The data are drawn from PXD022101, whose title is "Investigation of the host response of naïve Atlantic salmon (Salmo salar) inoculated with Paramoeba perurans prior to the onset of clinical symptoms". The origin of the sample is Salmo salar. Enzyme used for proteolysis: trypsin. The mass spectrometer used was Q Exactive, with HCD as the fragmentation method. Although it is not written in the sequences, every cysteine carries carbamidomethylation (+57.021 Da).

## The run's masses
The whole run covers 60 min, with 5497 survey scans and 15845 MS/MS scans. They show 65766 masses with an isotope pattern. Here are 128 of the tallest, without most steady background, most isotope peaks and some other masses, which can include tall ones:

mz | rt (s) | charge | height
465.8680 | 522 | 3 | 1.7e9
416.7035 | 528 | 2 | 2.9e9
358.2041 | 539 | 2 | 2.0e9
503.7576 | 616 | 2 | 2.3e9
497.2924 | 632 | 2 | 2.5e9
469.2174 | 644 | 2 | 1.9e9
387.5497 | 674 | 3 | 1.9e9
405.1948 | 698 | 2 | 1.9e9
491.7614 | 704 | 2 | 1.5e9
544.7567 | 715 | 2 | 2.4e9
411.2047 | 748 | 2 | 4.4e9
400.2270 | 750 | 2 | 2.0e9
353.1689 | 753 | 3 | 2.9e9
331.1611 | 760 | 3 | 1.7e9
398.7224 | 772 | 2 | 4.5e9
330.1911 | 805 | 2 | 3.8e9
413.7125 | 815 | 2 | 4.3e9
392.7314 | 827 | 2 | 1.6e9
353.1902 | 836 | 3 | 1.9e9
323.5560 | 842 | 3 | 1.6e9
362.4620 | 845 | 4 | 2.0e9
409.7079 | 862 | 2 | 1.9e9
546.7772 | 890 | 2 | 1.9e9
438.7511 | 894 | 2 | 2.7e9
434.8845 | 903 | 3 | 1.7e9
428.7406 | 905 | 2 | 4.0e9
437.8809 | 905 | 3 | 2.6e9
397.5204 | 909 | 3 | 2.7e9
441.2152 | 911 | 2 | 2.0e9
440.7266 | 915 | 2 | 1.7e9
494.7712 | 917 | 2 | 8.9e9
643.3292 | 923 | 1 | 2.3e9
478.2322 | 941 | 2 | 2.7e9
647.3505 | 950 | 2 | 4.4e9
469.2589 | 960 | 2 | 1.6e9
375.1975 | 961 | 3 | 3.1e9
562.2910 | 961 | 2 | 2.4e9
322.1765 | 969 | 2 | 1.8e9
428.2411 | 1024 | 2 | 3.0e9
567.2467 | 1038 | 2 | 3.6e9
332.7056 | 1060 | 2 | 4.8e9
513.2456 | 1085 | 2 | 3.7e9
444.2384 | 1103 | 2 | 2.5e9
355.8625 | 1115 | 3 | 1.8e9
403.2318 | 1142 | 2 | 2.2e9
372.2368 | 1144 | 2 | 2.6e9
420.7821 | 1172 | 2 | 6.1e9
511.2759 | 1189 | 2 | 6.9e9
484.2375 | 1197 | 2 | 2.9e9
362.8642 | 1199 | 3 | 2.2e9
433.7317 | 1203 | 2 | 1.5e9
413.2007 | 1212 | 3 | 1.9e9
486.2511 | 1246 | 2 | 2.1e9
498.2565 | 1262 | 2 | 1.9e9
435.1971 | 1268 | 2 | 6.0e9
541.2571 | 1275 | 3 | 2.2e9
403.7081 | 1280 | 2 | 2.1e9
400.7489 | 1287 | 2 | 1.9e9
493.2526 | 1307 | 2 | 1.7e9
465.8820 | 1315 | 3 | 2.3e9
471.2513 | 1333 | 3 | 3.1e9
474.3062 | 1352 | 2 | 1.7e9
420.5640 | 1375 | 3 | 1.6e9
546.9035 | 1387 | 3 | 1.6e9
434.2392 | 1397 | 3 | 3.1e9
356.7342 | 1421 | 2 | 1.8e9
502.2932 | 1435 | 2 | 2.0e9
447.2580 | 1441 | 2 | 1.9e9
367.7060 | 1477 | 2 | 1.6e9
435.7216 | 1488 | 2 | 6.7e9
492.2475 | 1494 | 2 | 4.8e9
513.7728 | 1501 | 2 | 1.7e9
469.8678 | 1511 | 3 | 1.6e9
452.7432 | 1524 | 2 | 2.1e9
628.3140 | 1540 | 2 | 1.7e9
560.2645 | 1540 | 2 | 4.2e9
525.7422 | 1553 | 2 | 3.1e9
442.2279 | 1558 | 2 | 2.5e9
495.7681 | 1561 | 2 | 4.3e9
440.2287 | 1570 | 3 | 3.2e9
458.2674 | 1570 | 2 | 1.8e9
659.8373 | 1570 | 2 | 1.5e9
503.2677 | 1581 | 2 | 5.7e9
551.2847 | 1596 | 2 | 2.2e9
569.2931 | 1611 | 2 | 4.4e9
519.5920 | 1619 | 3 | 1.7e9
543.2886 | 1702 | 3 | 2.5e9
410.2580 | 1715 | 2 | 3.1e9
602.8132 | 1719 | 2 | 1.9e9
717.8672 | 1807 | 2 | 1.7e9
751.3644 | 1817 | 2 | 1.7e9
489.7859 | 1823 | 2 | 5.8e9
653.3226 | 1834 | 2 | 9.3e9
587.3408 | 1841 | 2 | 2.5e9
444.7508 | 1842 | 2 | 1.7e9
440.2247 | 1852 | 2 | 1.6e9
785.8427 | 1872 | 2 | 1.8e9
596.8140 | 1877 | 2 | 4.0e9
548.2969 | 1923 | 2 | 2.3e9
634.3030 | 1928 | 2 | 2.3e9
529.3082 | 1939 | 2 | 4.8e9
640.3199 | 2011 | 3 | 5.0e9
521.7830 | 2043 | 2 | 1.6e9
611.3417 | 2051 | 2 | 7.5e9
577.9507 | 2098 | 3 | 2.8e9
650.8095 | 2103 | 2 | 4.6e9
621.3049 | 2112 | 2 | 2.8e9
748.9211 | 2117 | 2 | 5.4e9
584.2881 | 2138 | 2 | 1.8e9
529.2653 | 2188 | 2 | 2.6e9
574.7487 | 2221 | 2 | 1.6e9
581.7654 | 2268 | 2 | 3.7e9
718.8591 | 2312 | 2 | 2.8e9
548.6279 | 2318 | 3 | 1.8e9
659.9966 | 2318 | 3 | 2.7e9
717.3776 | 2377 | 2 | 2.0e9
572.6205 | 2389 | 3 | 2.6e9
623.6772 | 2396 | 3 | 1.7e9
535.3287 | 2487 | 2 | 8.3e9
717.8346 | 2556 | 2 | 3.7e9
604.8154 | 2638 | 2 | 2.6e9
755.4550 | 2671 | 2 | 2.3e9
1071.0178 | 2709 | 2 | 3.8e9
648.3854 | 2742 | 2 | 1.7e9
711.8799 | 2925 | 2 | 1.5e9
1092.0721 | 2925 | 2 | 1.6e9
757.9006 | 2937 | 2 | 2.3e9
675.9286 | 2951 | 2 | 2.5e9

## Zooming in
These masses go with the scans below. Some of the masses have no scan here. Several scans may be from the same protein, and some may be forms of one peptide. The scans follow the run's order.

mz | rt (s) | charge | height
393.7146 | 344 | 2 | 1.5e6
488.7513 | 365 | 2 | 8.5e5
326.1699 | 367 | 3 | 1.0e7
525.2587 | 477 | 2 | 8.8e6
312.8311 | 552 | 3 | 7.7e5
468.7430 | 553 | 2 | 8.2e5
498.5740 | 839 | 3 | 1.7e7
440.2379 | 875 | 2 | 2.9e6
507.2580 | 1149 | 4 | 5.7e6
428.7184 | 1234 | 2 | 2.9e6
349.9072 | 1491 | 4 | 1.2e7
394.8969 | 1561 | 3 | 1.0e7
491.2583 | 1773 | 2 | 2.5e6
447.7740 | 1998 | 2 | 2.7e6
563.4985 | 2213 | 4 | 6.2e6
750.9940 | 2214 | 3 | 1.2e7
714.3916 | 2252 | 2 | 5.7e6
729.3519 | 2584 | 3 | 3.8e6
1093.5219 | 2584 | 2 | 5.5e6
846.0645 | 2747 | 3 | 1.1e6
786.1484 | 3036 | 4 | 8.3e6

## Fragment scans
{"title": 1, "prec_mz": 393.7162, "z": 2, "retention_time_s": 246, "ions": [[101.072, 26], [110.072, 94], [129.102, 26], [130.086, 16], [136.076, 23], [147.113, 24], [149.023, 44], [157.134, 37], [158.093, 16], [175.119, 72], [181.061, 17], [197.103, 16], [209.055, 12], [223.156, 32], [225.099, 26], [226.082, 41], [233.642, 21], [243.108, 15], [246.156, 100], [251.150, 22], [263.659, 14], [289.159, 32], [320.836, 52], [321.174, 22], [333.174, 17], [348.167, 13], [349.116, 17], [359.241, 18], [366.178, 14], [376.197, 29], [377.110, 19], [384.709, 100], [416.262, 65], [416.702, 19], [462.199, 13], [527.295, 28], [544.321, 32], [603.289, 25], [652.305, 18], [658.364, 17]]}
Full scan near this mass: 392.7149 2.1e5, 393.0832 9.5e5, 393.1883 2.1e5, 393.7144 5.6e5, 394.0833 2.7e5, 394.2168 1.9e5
Assigned peaks: a1 101.072 | y1-17 158.093 | y1 175.119 | b2-18 225.099 | b2-17 226.082 | b2 243.108 | y2 246.156 | y6-17^2+ 321.174 | y3 359.241 | precursor-18^2+ 384.709 | y4 416.262 | y5-17 527.295 | y5 544.321 | y6 658.364
Ranking:
1. QNQGLAR (confident)
Source protein: Inter-alpha-trypsin inhibitor heavy chain H3 (LOC106565822, A0A1S3LD30)

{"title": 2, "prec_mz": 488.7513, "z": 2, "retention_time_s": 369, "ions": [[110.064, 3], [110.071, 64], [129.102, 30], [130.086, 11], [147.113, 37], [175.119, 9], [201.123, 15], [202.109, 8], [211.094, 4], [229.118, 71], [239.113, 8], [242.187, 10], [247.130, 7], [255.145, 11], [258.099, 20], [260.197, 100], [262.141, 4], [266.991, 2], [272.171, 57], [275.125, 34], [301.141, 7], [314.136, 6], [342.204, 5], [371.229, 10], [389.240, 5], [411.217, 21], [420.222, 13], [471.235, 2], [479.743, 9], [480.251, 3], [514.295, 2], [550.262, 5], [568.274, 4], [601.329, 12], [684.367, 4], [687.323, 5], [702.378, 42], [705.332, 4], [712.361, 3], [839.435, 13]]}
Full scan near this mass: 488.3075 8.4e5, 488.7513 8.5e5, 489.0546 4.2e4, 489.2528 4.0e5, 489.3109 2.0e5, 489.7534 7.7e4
Assigned peaks: Imm-H 110.071 | y1 175.119 | internal SL 201.123 | internal HT 239.113 | a2 247.130 | y2-17 255.145 | y2 272.171 | b2 275.125 | y7-18^2+ 411.217 | y7^2+ 420.222 | precursor-18^2+ 479.743 | y4 514.295 | y5 601.329 | y6-18 684.367 | b6-18 687.323 | y6 702.378 | b6 705.332 | y7 839.435
Ranking:
1. HHTSLEPR (confident)
Source protein: Venom factor isoform X1 (LOC106592053, A0ABM3DZ83)

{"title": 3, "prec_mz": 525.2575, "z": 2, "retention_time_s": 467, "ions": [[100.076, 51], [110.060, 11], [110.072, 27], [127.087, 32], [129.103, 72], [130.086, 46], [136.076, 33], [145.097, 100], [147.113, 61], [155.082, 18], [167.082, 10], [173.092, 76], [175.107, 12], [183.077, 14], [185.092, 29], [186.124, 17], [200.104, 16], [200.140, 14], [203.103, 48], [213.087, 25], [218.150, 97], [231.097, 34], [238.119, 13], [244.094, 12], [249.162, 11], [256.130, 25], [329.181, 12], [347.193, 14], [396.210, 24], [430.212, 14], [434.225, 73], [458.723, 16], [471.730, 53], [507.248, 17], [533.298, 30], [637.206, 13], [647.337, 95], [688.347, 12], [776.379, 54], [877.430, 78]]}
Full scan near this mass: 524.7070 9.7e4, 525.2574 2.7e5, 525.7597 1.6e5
Assigned peaks: y1-18 129.103 | y1-17 130.086 | a2 145.097 | y1 147.113 | b2-18 155.082 | b2 173.092 | internal TT-28 175.107 | internal TT-18 185.092 | y2-18 200.140 | internal TT 203.103 | internal TE-18 213.087 | y2 218.150 | internal TE 231.097 | internal EN 244.094 | b3-18 256.130 | y3-18 329.181 | y3 347.193 | y8-18^2+ 430.212 | y4 434.225 | y5 533.298 | y6 647.337 | y7 776.379 | y8 877.430
Ranking:
1. ATTENVSEAK (confident)
Source protein: Inter-alpha-trypsin inhibitor heavy chain H3 (LOC106565822, A0A1S3LD30)

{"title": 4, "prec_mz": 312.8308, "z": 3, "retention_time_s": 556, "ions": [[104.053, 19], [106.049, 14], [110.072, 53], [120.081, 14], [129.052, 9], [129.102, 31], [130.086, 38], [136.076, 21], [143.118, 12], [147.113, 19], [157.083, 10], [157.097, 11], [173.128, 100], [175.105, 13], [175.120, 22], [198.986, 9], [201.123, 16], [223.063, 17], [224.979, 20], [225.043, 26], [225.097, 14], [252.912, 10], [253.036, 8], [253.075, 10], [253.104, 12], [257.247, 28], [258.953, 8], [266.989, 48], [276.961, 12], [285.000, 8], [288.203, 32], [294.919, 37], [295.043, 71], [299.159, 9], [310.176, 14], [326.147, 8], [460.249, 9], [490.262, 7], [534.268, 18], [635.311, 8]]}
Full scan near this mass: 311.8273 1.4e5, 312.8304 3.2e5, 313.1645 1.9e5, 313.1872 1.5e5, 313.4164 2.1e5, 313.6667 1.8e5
Assigned peaks: Imm-H 110.072 | y1-18 129.102 | y1-17 130.086 | Imm-Y 136.076 | y1 147.113 | a2 173.128 | b2 201.123 | y2 310.176 | internal TSH 326.147 | y4 534.268 | y5 635.311
Ranking:
1. SLTTSHYK (confident)
Source protein: Inter-alpha-trypsin inhibitor heavy chain H3 (LOC106565822, A0A1S3LD30)

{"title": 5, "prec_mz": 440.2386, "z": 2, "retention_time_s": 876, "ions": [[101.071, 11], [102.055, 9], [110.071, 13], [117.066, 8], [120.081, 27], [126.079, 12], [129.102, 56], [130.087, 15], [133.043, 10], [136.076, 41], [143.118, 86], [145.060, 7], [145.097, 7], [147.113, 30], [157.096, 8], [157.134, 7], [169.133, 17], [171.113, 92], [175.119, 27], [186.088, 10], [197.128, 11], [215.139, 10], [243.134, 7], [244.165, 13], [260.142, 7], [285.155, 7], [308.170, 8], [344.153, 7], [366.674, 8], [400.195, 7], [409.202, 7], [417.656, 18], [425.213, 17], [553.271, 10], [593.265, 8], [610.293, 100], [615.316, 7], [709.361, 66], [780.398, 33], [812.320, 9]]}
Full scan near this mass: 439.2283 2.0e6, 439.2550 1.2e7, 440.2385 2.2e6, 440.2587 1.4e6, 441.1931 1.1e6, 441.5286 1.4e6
Assigned peaks: Imm-Q 101.071 | internal VG-28 129.102 | Imm-Y 136.076 | a2 143.118 | internal VG 157.096 | b2 171.113 | y1 175.119 | internal GQ 186.088 | internal VGQ 285.155 | y3 425.213 | y4 553.271 | y5-17 593.265 | y5 610.293 | y6 709.361 | y7 780.398
Ranking:
1. VAVGQYSR (confident)
Source protein: Collagen alpha-1(VI) chain (col6a1, A0ABM3EGZ3)

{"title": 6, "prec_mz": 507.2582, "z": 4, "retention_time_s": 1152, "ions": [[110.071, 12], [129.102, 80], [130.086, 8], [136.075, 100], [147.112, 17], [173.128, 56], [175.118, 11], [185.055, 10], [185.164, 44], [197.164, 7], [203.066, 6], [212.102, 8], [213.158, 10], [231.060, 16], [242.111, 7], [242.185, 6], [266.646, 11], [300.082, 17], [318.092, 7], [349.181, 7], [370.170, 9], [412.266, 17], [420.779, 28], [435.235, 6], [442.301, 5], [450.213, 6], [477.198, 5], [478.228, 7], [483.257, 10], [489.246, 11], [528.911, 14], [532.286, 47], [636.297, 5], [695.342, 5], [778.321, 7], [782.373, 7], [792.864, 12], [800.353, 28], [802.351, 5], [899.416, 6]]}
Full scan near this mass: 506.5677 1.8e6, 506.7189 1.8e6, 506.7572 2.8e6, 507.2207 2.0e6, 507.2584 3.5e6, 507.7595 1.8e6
Assigned peaks: Imm-H 110.071 | a2 173.128 | y1 175.118 | y3 349.181 | b4 442.301 | y4 478.228 | y14^3+ 528.911 | y11^2+ 636.297 | y14^2+ 792.864
Ranking:
1. SIKLPSEHLDKGNEESSR (probable)
Source protein: Venom factor isoform X1 (LOC106592053, A0ABM3DZ83)

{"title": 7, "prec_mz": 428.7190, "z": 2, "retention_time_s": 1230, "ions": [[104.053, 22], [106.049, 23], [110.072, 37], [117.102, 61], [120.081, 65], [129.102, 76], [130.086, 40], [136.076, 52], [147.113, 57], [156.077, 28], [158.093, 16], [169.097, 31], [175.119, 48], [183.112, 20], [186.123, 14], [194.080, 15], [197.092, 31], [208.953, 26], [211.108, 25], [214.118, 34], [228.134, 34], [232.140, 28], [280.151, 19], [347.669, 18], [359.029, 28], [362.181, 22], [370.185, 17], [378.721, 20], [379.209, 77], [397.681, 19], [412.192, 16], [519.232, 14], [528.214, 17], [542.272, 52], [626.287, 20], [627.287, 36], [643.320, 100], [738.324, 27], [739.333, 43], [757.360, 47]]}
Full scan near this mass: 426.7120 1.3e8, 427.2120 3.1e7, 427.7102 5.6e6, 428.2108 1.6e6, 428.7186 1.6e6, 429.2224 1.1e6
Assigned peaks: Imm-F 120.081 | Imm-Y 136.076 | y1-17 158.093 | y1 175.119 | a2 186.123 | b2-17 197.092 | b2 214.118 | y2 232.140 | y3-17 362.181 | y3 379.209 | y4 542.272 | y5 643.320 | y6 757.360
Ranking:
1. VNTYFGR (confident)
Source protein: Inter-alpha-trypsin inhibitor heavy chain H3 (LOC106565822, A0A1S3LD30)

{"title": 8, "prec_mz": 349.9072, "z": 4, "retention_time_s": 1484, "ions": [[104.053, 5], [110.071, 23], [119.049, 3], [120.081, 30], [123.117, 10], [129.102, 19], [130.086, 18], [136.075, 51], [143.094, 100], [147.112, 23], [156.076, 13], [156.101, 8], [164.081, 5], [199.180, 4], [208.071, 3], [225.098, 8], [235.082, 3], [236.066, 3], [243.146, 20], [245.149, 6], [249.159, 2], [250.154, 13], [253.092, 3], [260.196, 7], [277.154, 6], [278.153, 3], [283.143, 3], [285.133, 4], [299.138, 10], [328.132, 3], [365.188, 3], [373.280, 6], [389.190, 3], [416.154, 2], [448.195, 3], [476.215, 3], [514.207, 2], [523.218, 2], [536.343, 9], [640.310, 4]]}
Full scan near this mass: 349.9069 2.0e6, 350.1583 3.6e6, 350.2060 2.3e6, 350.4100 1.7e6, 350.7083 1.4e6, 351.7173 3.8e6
Assigned peaks: no assignments
Ranking: unknown

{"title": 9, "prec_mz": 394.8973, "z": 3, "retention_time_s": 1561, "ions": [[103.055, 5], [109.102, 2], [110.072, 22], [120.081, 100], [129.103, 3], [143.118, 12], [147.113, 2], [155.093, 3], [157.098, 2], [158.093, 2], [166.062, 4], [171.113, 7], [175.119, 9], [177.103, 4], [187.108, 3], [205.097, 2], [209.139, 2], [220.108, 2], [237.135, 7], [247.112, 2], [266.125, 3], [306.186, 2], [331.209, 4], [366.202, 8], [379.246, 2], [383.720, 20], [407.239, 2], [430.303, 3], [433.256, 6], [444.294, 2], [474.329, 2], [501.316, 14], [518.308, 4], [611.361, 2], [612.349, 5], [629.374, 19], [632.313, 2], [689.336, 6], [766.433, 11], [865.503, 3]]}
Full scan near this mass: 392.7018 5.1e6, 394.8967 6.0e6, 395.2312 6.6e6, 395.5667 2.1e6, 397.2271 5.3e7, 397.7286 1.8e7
Assigned peaks: Imm-H 110.072 | Imm-F 120.081 | internal GV-28 129.103 | internal GI-28 143.118 | internal GV 157.098 | y1-17 158.093 | internal GI 171.113 | y1 175.119 | a2 177.103 | b2 205.097 | internal VH-28 209.139 | internal VH 237.135 | internal HQ 266.125 | y3 331.209 | y7^2+ 383.720 | internal GIVH 407.239 | y8^2+ 433.256 | y4 444.294 | y5 501.316 | y10^2+ 518.308 | y6-17 612.349 | y6 629.374 | y7 766.433 | y8 865.503
Ranking:
1. FGIVHQGLGVR (confident)
Source protein: Inter-alpha-trypsin inhibitor heavy chain H3 (LOC106565822, A0A1S3LD30)

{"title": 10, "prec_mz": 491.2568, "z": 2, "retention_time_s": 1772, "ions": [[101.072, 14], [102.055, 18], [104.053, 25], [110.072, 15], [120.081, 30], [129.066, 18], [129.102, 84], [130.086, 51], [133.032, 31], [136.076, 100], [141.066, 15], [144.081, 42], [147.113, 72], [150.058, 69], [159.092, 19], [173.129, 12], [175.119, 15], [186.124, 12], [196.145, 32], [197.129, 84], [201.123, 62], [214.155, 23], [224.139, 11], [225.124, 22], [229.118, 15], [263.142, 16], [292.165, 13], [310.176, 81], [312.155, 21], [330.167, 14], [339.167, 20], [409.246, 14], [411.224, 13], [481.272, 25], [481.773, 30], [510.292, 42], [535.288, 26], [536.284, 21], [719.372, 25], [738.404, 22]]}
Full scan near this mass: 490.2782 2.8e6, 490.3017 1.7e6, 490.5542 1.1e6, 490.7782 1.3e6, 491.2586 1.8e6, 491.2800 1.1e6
Assigned peaks: Imm-Q 101.072 | Imm-E 102.055 | Imm-M 104.053 | Imm-Y 136.076 | y1 150.058 | y2 263.142 | b6 719.372
Ranking:
1. KLGQYEIM (unlikely)
Source protein: Inter-alpha-trypsin inhibitor heavy chain H3 (LOC106565822, A0A1S3LD30), if the peptide is right

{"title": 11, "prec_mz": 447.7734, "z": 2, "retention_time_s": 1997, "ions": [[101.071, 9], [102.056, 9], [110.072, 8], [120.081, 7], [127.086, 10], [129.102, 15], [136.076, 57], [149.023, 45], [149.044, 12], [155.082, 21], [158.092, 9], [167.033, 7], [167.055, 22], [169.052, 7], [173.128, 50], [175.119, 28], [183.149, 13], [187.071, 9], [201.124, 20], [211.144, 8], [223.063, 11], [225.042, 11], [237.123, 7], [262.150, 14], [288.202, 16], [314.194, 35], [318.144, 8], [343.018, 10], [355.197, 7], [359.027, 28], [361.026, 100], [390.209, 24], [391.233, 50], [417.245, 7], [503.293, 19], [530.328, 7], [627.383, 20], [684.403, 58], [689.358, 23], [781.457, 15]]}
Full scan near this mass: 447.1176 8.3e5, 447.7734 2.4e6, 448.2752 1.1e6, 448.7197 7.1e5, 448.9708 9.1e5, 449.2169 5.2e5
Assigned peaks: Imm-E 102.056 | y1-17 158.092 | y1 175.119 | a2 183.149 | b2 211.144 | y2 288.202 | y5^2+ 314.194 | y7^2+ 391.233 | y3 417.245 | y4 530.328 | y5 627.383 | y6 684.403 | y7 781.457
Ranking:
1. LPGPLELR (confident)
Source protein: Insulin-like growth factor-binding protein 4 (LOC106564953, A0A1S3L7P3)

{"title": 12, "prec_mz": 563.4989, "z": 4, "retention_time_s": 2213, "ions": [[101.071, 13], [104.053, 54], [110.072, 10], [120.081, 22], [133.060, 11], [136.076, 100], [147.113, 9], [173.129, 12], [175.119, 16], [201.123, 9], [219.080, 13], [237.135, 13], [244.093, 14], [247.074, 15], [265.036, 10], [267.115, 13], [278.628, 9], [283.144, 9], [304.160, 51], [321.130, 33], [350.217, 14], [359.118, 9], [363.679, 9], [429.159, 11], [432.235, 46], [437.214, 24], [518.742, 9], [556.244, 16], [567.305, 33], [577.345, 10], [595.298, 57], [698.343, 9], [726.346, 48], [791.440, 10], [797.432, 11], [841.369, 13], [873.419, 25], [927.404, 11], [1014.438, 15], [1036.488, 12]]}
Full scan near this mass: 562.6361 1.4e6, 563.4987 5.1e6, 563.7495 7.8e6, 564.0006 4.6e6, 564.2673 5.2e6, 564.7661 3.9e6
Assigned peaks: Imm-Q 101.071 | Imm-M 104.053 | Imm-H 110.072 | Imm-F 120.081 | Imm-Y 136.076 | y1 175.119 | internal MD-28 219.080 | internal DQ 244.093 | internal MD 247.074 | y4^2+ 278.628 | y2 304.160 | internal DQD 359.118 | b5^2+ 363.679 | b3 432.235 | y7^2+ 437.214 | y8^2+ 518.742 | y4 556.244 | a4 567.305 | b4 595.298 | a5 698.343 | b5 726.346 | b6 841.369 | y7 873.419 | y8 1036.488
Ranking:
1. RFQYMDQDMYFGLHDER (confident)
Source protein: Venom factor isoform X1 (LOC106592053, A0ABM3DZ83)

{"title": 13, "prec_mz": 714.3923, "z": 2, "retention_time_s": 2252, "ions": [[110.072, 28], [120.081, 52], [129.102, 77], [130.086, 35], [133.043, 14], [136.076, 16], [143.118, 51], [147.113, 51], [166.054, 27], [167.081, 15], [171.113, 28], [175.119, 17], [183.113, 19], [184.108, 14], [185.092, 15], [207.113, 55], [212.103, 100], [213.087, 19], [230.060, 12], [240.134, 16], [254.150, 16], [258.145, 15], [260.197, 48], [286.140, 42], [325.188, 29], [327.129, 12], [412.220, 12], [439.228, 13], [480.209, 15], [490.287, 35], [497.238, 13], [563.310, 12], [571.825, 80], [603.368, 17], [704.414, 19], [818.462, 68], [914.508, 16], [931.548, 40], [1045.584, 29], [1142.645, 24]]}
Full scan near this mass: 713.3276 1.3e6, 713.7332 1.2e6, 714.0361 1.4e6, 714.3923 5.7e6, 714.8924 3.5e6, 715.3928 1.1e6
Assigned peaks: y1-18 129.102 | y1-17 130.086 | a2 143.118 | y1 147.113 | b2 171.113 | internal PN-28 184.108 | internal DP-28 185.092 | internal PN 212.103 | internal DP 213.087 | a3 258.145 | y2 260.197 | b3 286.140 | internal PNI 325.188 | internal DPN 327.129 | internal PNIN 439.228 | b5-17 480.209 | y4 490.287 | b5 497.238 | y10-17^2+ 563.310 | y10^2+ 571.825 | y5 603.368 | y6 704.414 | y7 818.462 | y8-17 914.508 | y8 931.548 | y9 1045.584 | y10 1142.645
Ranking:
1. LGDPNINTLTELK (confident)
Source protein: Collagen alpha-1(VI) chain (col6a1, A0ABM3EGZ3)

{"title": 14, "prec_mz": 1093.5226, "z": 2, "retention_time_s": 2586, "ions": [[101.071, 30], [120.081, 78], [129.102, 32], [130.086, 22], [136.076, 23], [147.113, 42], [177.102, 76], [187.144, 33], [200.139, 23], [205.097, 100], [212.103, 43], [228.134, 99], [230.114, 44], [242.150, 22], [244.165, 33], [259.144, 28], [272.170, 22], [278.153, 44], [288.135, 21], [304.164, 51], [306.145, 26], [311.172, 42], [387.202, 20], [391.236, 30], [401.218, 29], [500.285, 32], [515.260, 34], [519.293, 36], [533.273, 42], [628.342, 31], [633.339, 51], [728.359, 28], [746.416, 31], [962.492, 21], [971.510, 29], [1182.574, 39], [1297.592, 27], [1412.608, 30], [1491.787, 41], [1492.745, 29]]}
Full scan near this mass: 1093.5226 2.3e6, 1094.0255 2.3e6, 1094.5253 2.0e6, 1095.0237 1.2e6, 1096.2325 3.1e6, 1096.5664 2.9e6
Assigned peaks: Imm-Q 101.071 | Imm-F 120.081 | y1-18 129.102 | y1-17 130.086 | Imm-Y 136.076 | y1 147.113 | a2 177.102 | internal VQ-28 200.139 | b2 205.097 | internal QT-18 212.103 | internal VQ 228.134 | internal QT 230.114 | internal IQ 242.150 | y2 278.153 | b3 304.164 | y3 391.236 | b5-18 515.260 | y5 519.293 | b5 533.273 | b6-18 628.342 | y6 633.339 | y7 746.416 | y9 962.492 | y11 1182.574 | y12 1297.592 | y13 1412.608
Ranking:
1. GFVQTIQDN[+0.9840]GYTDINGALMK (confident)
Source protein: Inter-alpha-trypsin inhibitor heavy chain H3 (LOC106565822, A0A1S3LD30)

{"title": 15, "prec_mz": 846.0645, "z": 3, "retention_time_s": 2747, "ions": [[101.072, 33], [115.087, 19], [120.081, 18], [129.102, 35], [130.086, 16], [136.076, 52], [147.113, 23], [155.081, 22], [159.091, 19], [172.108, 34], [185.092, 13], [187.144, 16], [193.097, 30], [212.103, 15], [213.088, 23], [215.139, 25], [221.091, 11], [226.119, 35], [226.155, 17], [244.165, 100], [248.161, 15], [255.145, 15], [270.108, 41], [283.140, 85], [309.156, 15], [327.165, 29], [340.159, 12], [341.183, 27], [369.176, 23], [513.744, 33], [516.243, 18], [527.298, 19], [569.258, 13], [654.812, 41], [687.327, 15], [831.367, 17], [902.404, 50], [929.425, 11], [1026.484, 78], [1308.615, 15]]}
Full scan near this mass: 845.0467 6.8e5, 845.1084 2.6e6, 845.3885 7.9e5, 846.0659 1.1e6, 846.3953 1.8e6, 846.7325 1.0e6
Assigned peaks: Imm-Q 101.072 | Imm-F 120.081 | y1-18 129.102 | y1-17 130.086 | y1 147.113 | internal PG 155.081 | Imm-W 159.091 | a2 185.092 | internal PN 212.103 | b2 213.088 | internal PQ 226.119 | y2-18 226.155 | y2 244.165 | b3 270.108 | internal PGQ 283.140 | internal PQT-18 309.156 | internal PQT 327.165 | internal QPN 340.159 | a4 341.183 | b4 369.176 | y8^2+ 513.744 | b5 516.243 | y4 527.298 | y9-17^2+ 569.258 | y11^2+ 654.812 | y5 687.327 | b7 831.367 | b8 902.404 | y7 929.425 | y8 1026.484 | y11 1308.615
Ranking:
1. DPGVFWEAPQTPGQPNQCPWPK (confident)
Source protein: Uncharacterized protein si:ch211-183d21.1 (si:ch211-183d21.1, A0A1S3NFZ3)

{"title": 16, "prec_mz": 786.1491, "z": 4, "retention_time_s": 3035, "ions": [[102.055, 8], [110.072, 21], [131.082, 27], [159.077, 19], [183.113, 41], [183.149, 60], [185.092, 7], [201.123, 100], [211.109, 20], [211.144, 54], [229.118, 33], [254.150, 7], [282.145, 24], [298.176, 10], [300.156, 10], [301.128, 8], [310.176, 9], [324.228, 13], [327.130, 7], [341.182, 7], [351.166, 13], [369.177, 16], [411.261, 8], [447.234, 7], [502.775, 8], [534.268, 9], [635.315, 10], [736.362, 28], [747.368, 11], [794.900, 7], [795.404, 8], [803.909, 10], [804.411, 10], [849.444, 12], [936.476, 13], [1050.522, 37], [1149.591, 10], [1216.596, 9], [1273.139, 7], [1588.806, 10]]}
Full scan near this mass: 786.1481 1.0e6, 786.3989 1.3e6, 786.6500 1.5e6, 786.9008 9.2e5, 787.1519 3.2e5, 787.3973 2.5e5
Relative to scan 4, the neutral mass is about 2205.10 Da heavier. Shared peaks include that scan's y2, y4 and y5.
Assigned peaks: a1 102.055 | Imm-H 110.072 | internal AS-28 131.082 | internal AS 159.077 | internal PL-28 183.149 | internal SP 185.092 | a2 201.123 | b2-18 211.109 | internal PL 211.144 | b2 229.118 | b3-18 282.145 | internal SPL 298.176 | b3 300.156 | internal HY 301.128 | y2 310.176 | internal PLL 324.228 | internal PDN 327.130 | b4-18 369.177 | internal SPLL 411.261 | y3 447.234 | y4 534.268 | y5 635.315 | y6 736.362 | y14^2+ 794.900 | y14^2+ isotope 795.404 | y7 849.444 | y8 936.476 | y9 1050.522 | y10 1149.591 | y21^2+ 1216.596 | y22^2+ 1273.139 | y14 1588.806
Ranking:
1. EVASPLLSEVDLHYPDNLVNSLTTSHYK (confident)
Source protein: Inter-alpha-trypsin inhibitor heavy chain H3 (LOC106565822, A0A1S3LD30)

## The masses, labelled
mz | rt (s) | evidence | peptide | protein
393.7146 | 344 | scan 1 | QNQGLAR | Inter-alpha-trypsin inhibitor heavy chain H3 (A0A1S3LD30)
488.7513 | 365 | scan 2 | HHTSLEPR | Venom factor isoform X1 (A0ABM3DZ83)
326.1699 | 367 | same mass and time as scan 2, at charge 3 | HHTSLEPR | Venom factor isoform X1 (A0ABM3DZ83)
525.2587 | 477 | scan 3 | ATTENVSEAK | Inter-alpha-trypsin inhibitor heavy chain H3 (A0A1S3LD30)
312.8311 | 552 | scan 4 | SLTTSHYK | Inter-alpha-trypsin inhibitor heavy chain H3 (A0A1S3LD30)
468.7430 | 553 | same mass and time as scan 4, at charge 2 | SLTTSHYK | Inter-alpha-trypsin inhibitor heavy chain H3 (A0A1S3LD30)
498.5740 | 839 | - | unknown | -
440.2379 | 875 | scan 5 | VAVGQYSR | col6a1
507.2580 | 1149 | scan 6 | SIKLPSEHLDKGNEESSR | Venom factor isoform X1 (A0ABM3DZ83)
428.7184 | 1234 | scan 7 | VNTYFGR | Inter-alpha-trypsin inhibitor heavy chain H3 (A0A1S3LD30)
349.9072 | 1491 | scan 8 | unknown | -
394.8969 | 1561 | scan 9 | FGIVHQGLGVR | Inter-alpha-trypsin inhibitor heavy chain H3 (A0A1S3LD30)
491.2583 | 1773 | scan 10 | KLGQYEIM (only a guess) | Inter-alpha-trypsin inhibitor heavy chain H3 (A0A1S3LD30), if the peptide is right
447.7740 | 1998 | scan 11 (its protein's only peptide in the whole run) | LPGPLELR | Insulin-like growth factor-binding protein 4 (A0A1S3L7P3) (rests on one peptide)
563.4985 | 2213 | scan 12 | RFQYMDQDMYFGLHDER | Venom factor isoform X1 (A0ABM3DZ83)
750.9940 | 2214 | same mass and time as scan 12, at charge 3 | RFQYMDQDMYFGLHDER | Venom factor isoform X1 (A0ABM3DZ83)
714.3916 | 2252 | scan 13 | LGDPNINTLTELK | col6a1
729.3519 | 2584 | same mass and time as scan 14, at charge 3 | GFVQTIQDN[+0.9840]GYTDINGALMK | Inter-alpha-trypsin inhibitor heavy chain H3 (A0A1S3LD30)
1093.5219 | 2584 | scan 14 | GFVQTIQDN[+0.9840]GYTDINGALMK | Inter-alpha-trypsin inhibitor heavy chain H3 (A0A1S3LD30)
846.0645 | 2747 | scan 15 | DPGVFWEAPQTPGQPNQCPWPK | si:ch211-183d21.1
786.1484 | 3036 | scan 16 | EVASPLLSEVDLHYPDNLVNSLTTSHYK | Inter-alpha-trypsin inhibitor heavy chain H3 (A0A1S3LD30)

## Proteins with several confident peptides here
- Scans 1, 3, 4, 7, 9, 14 and 16: 7 peptides of Inter-alpha-trypsin inhibitor heavy chain H3 (LOC106565822, A0A1S3LD30). These scans cover residues 349-378, 452-458, 476-503 and 721-738 of its 909 residues. Scan 10 may belong here too.
- Scans 2, 6 and 12: 3 peptides of Venom factor isoform X1 (LOC106592053, A0ABM3DZ83). These scans cover residues 40-56, 60-67 and 129-146 of its 1774 residues.
- Scans 5 and 13: 2 peptides of Collagen alpha-1(VI) chain (col6a1, A0ABM3EGZ3). These scans cover residues 684-696 and 877-884 of its 1026 residues.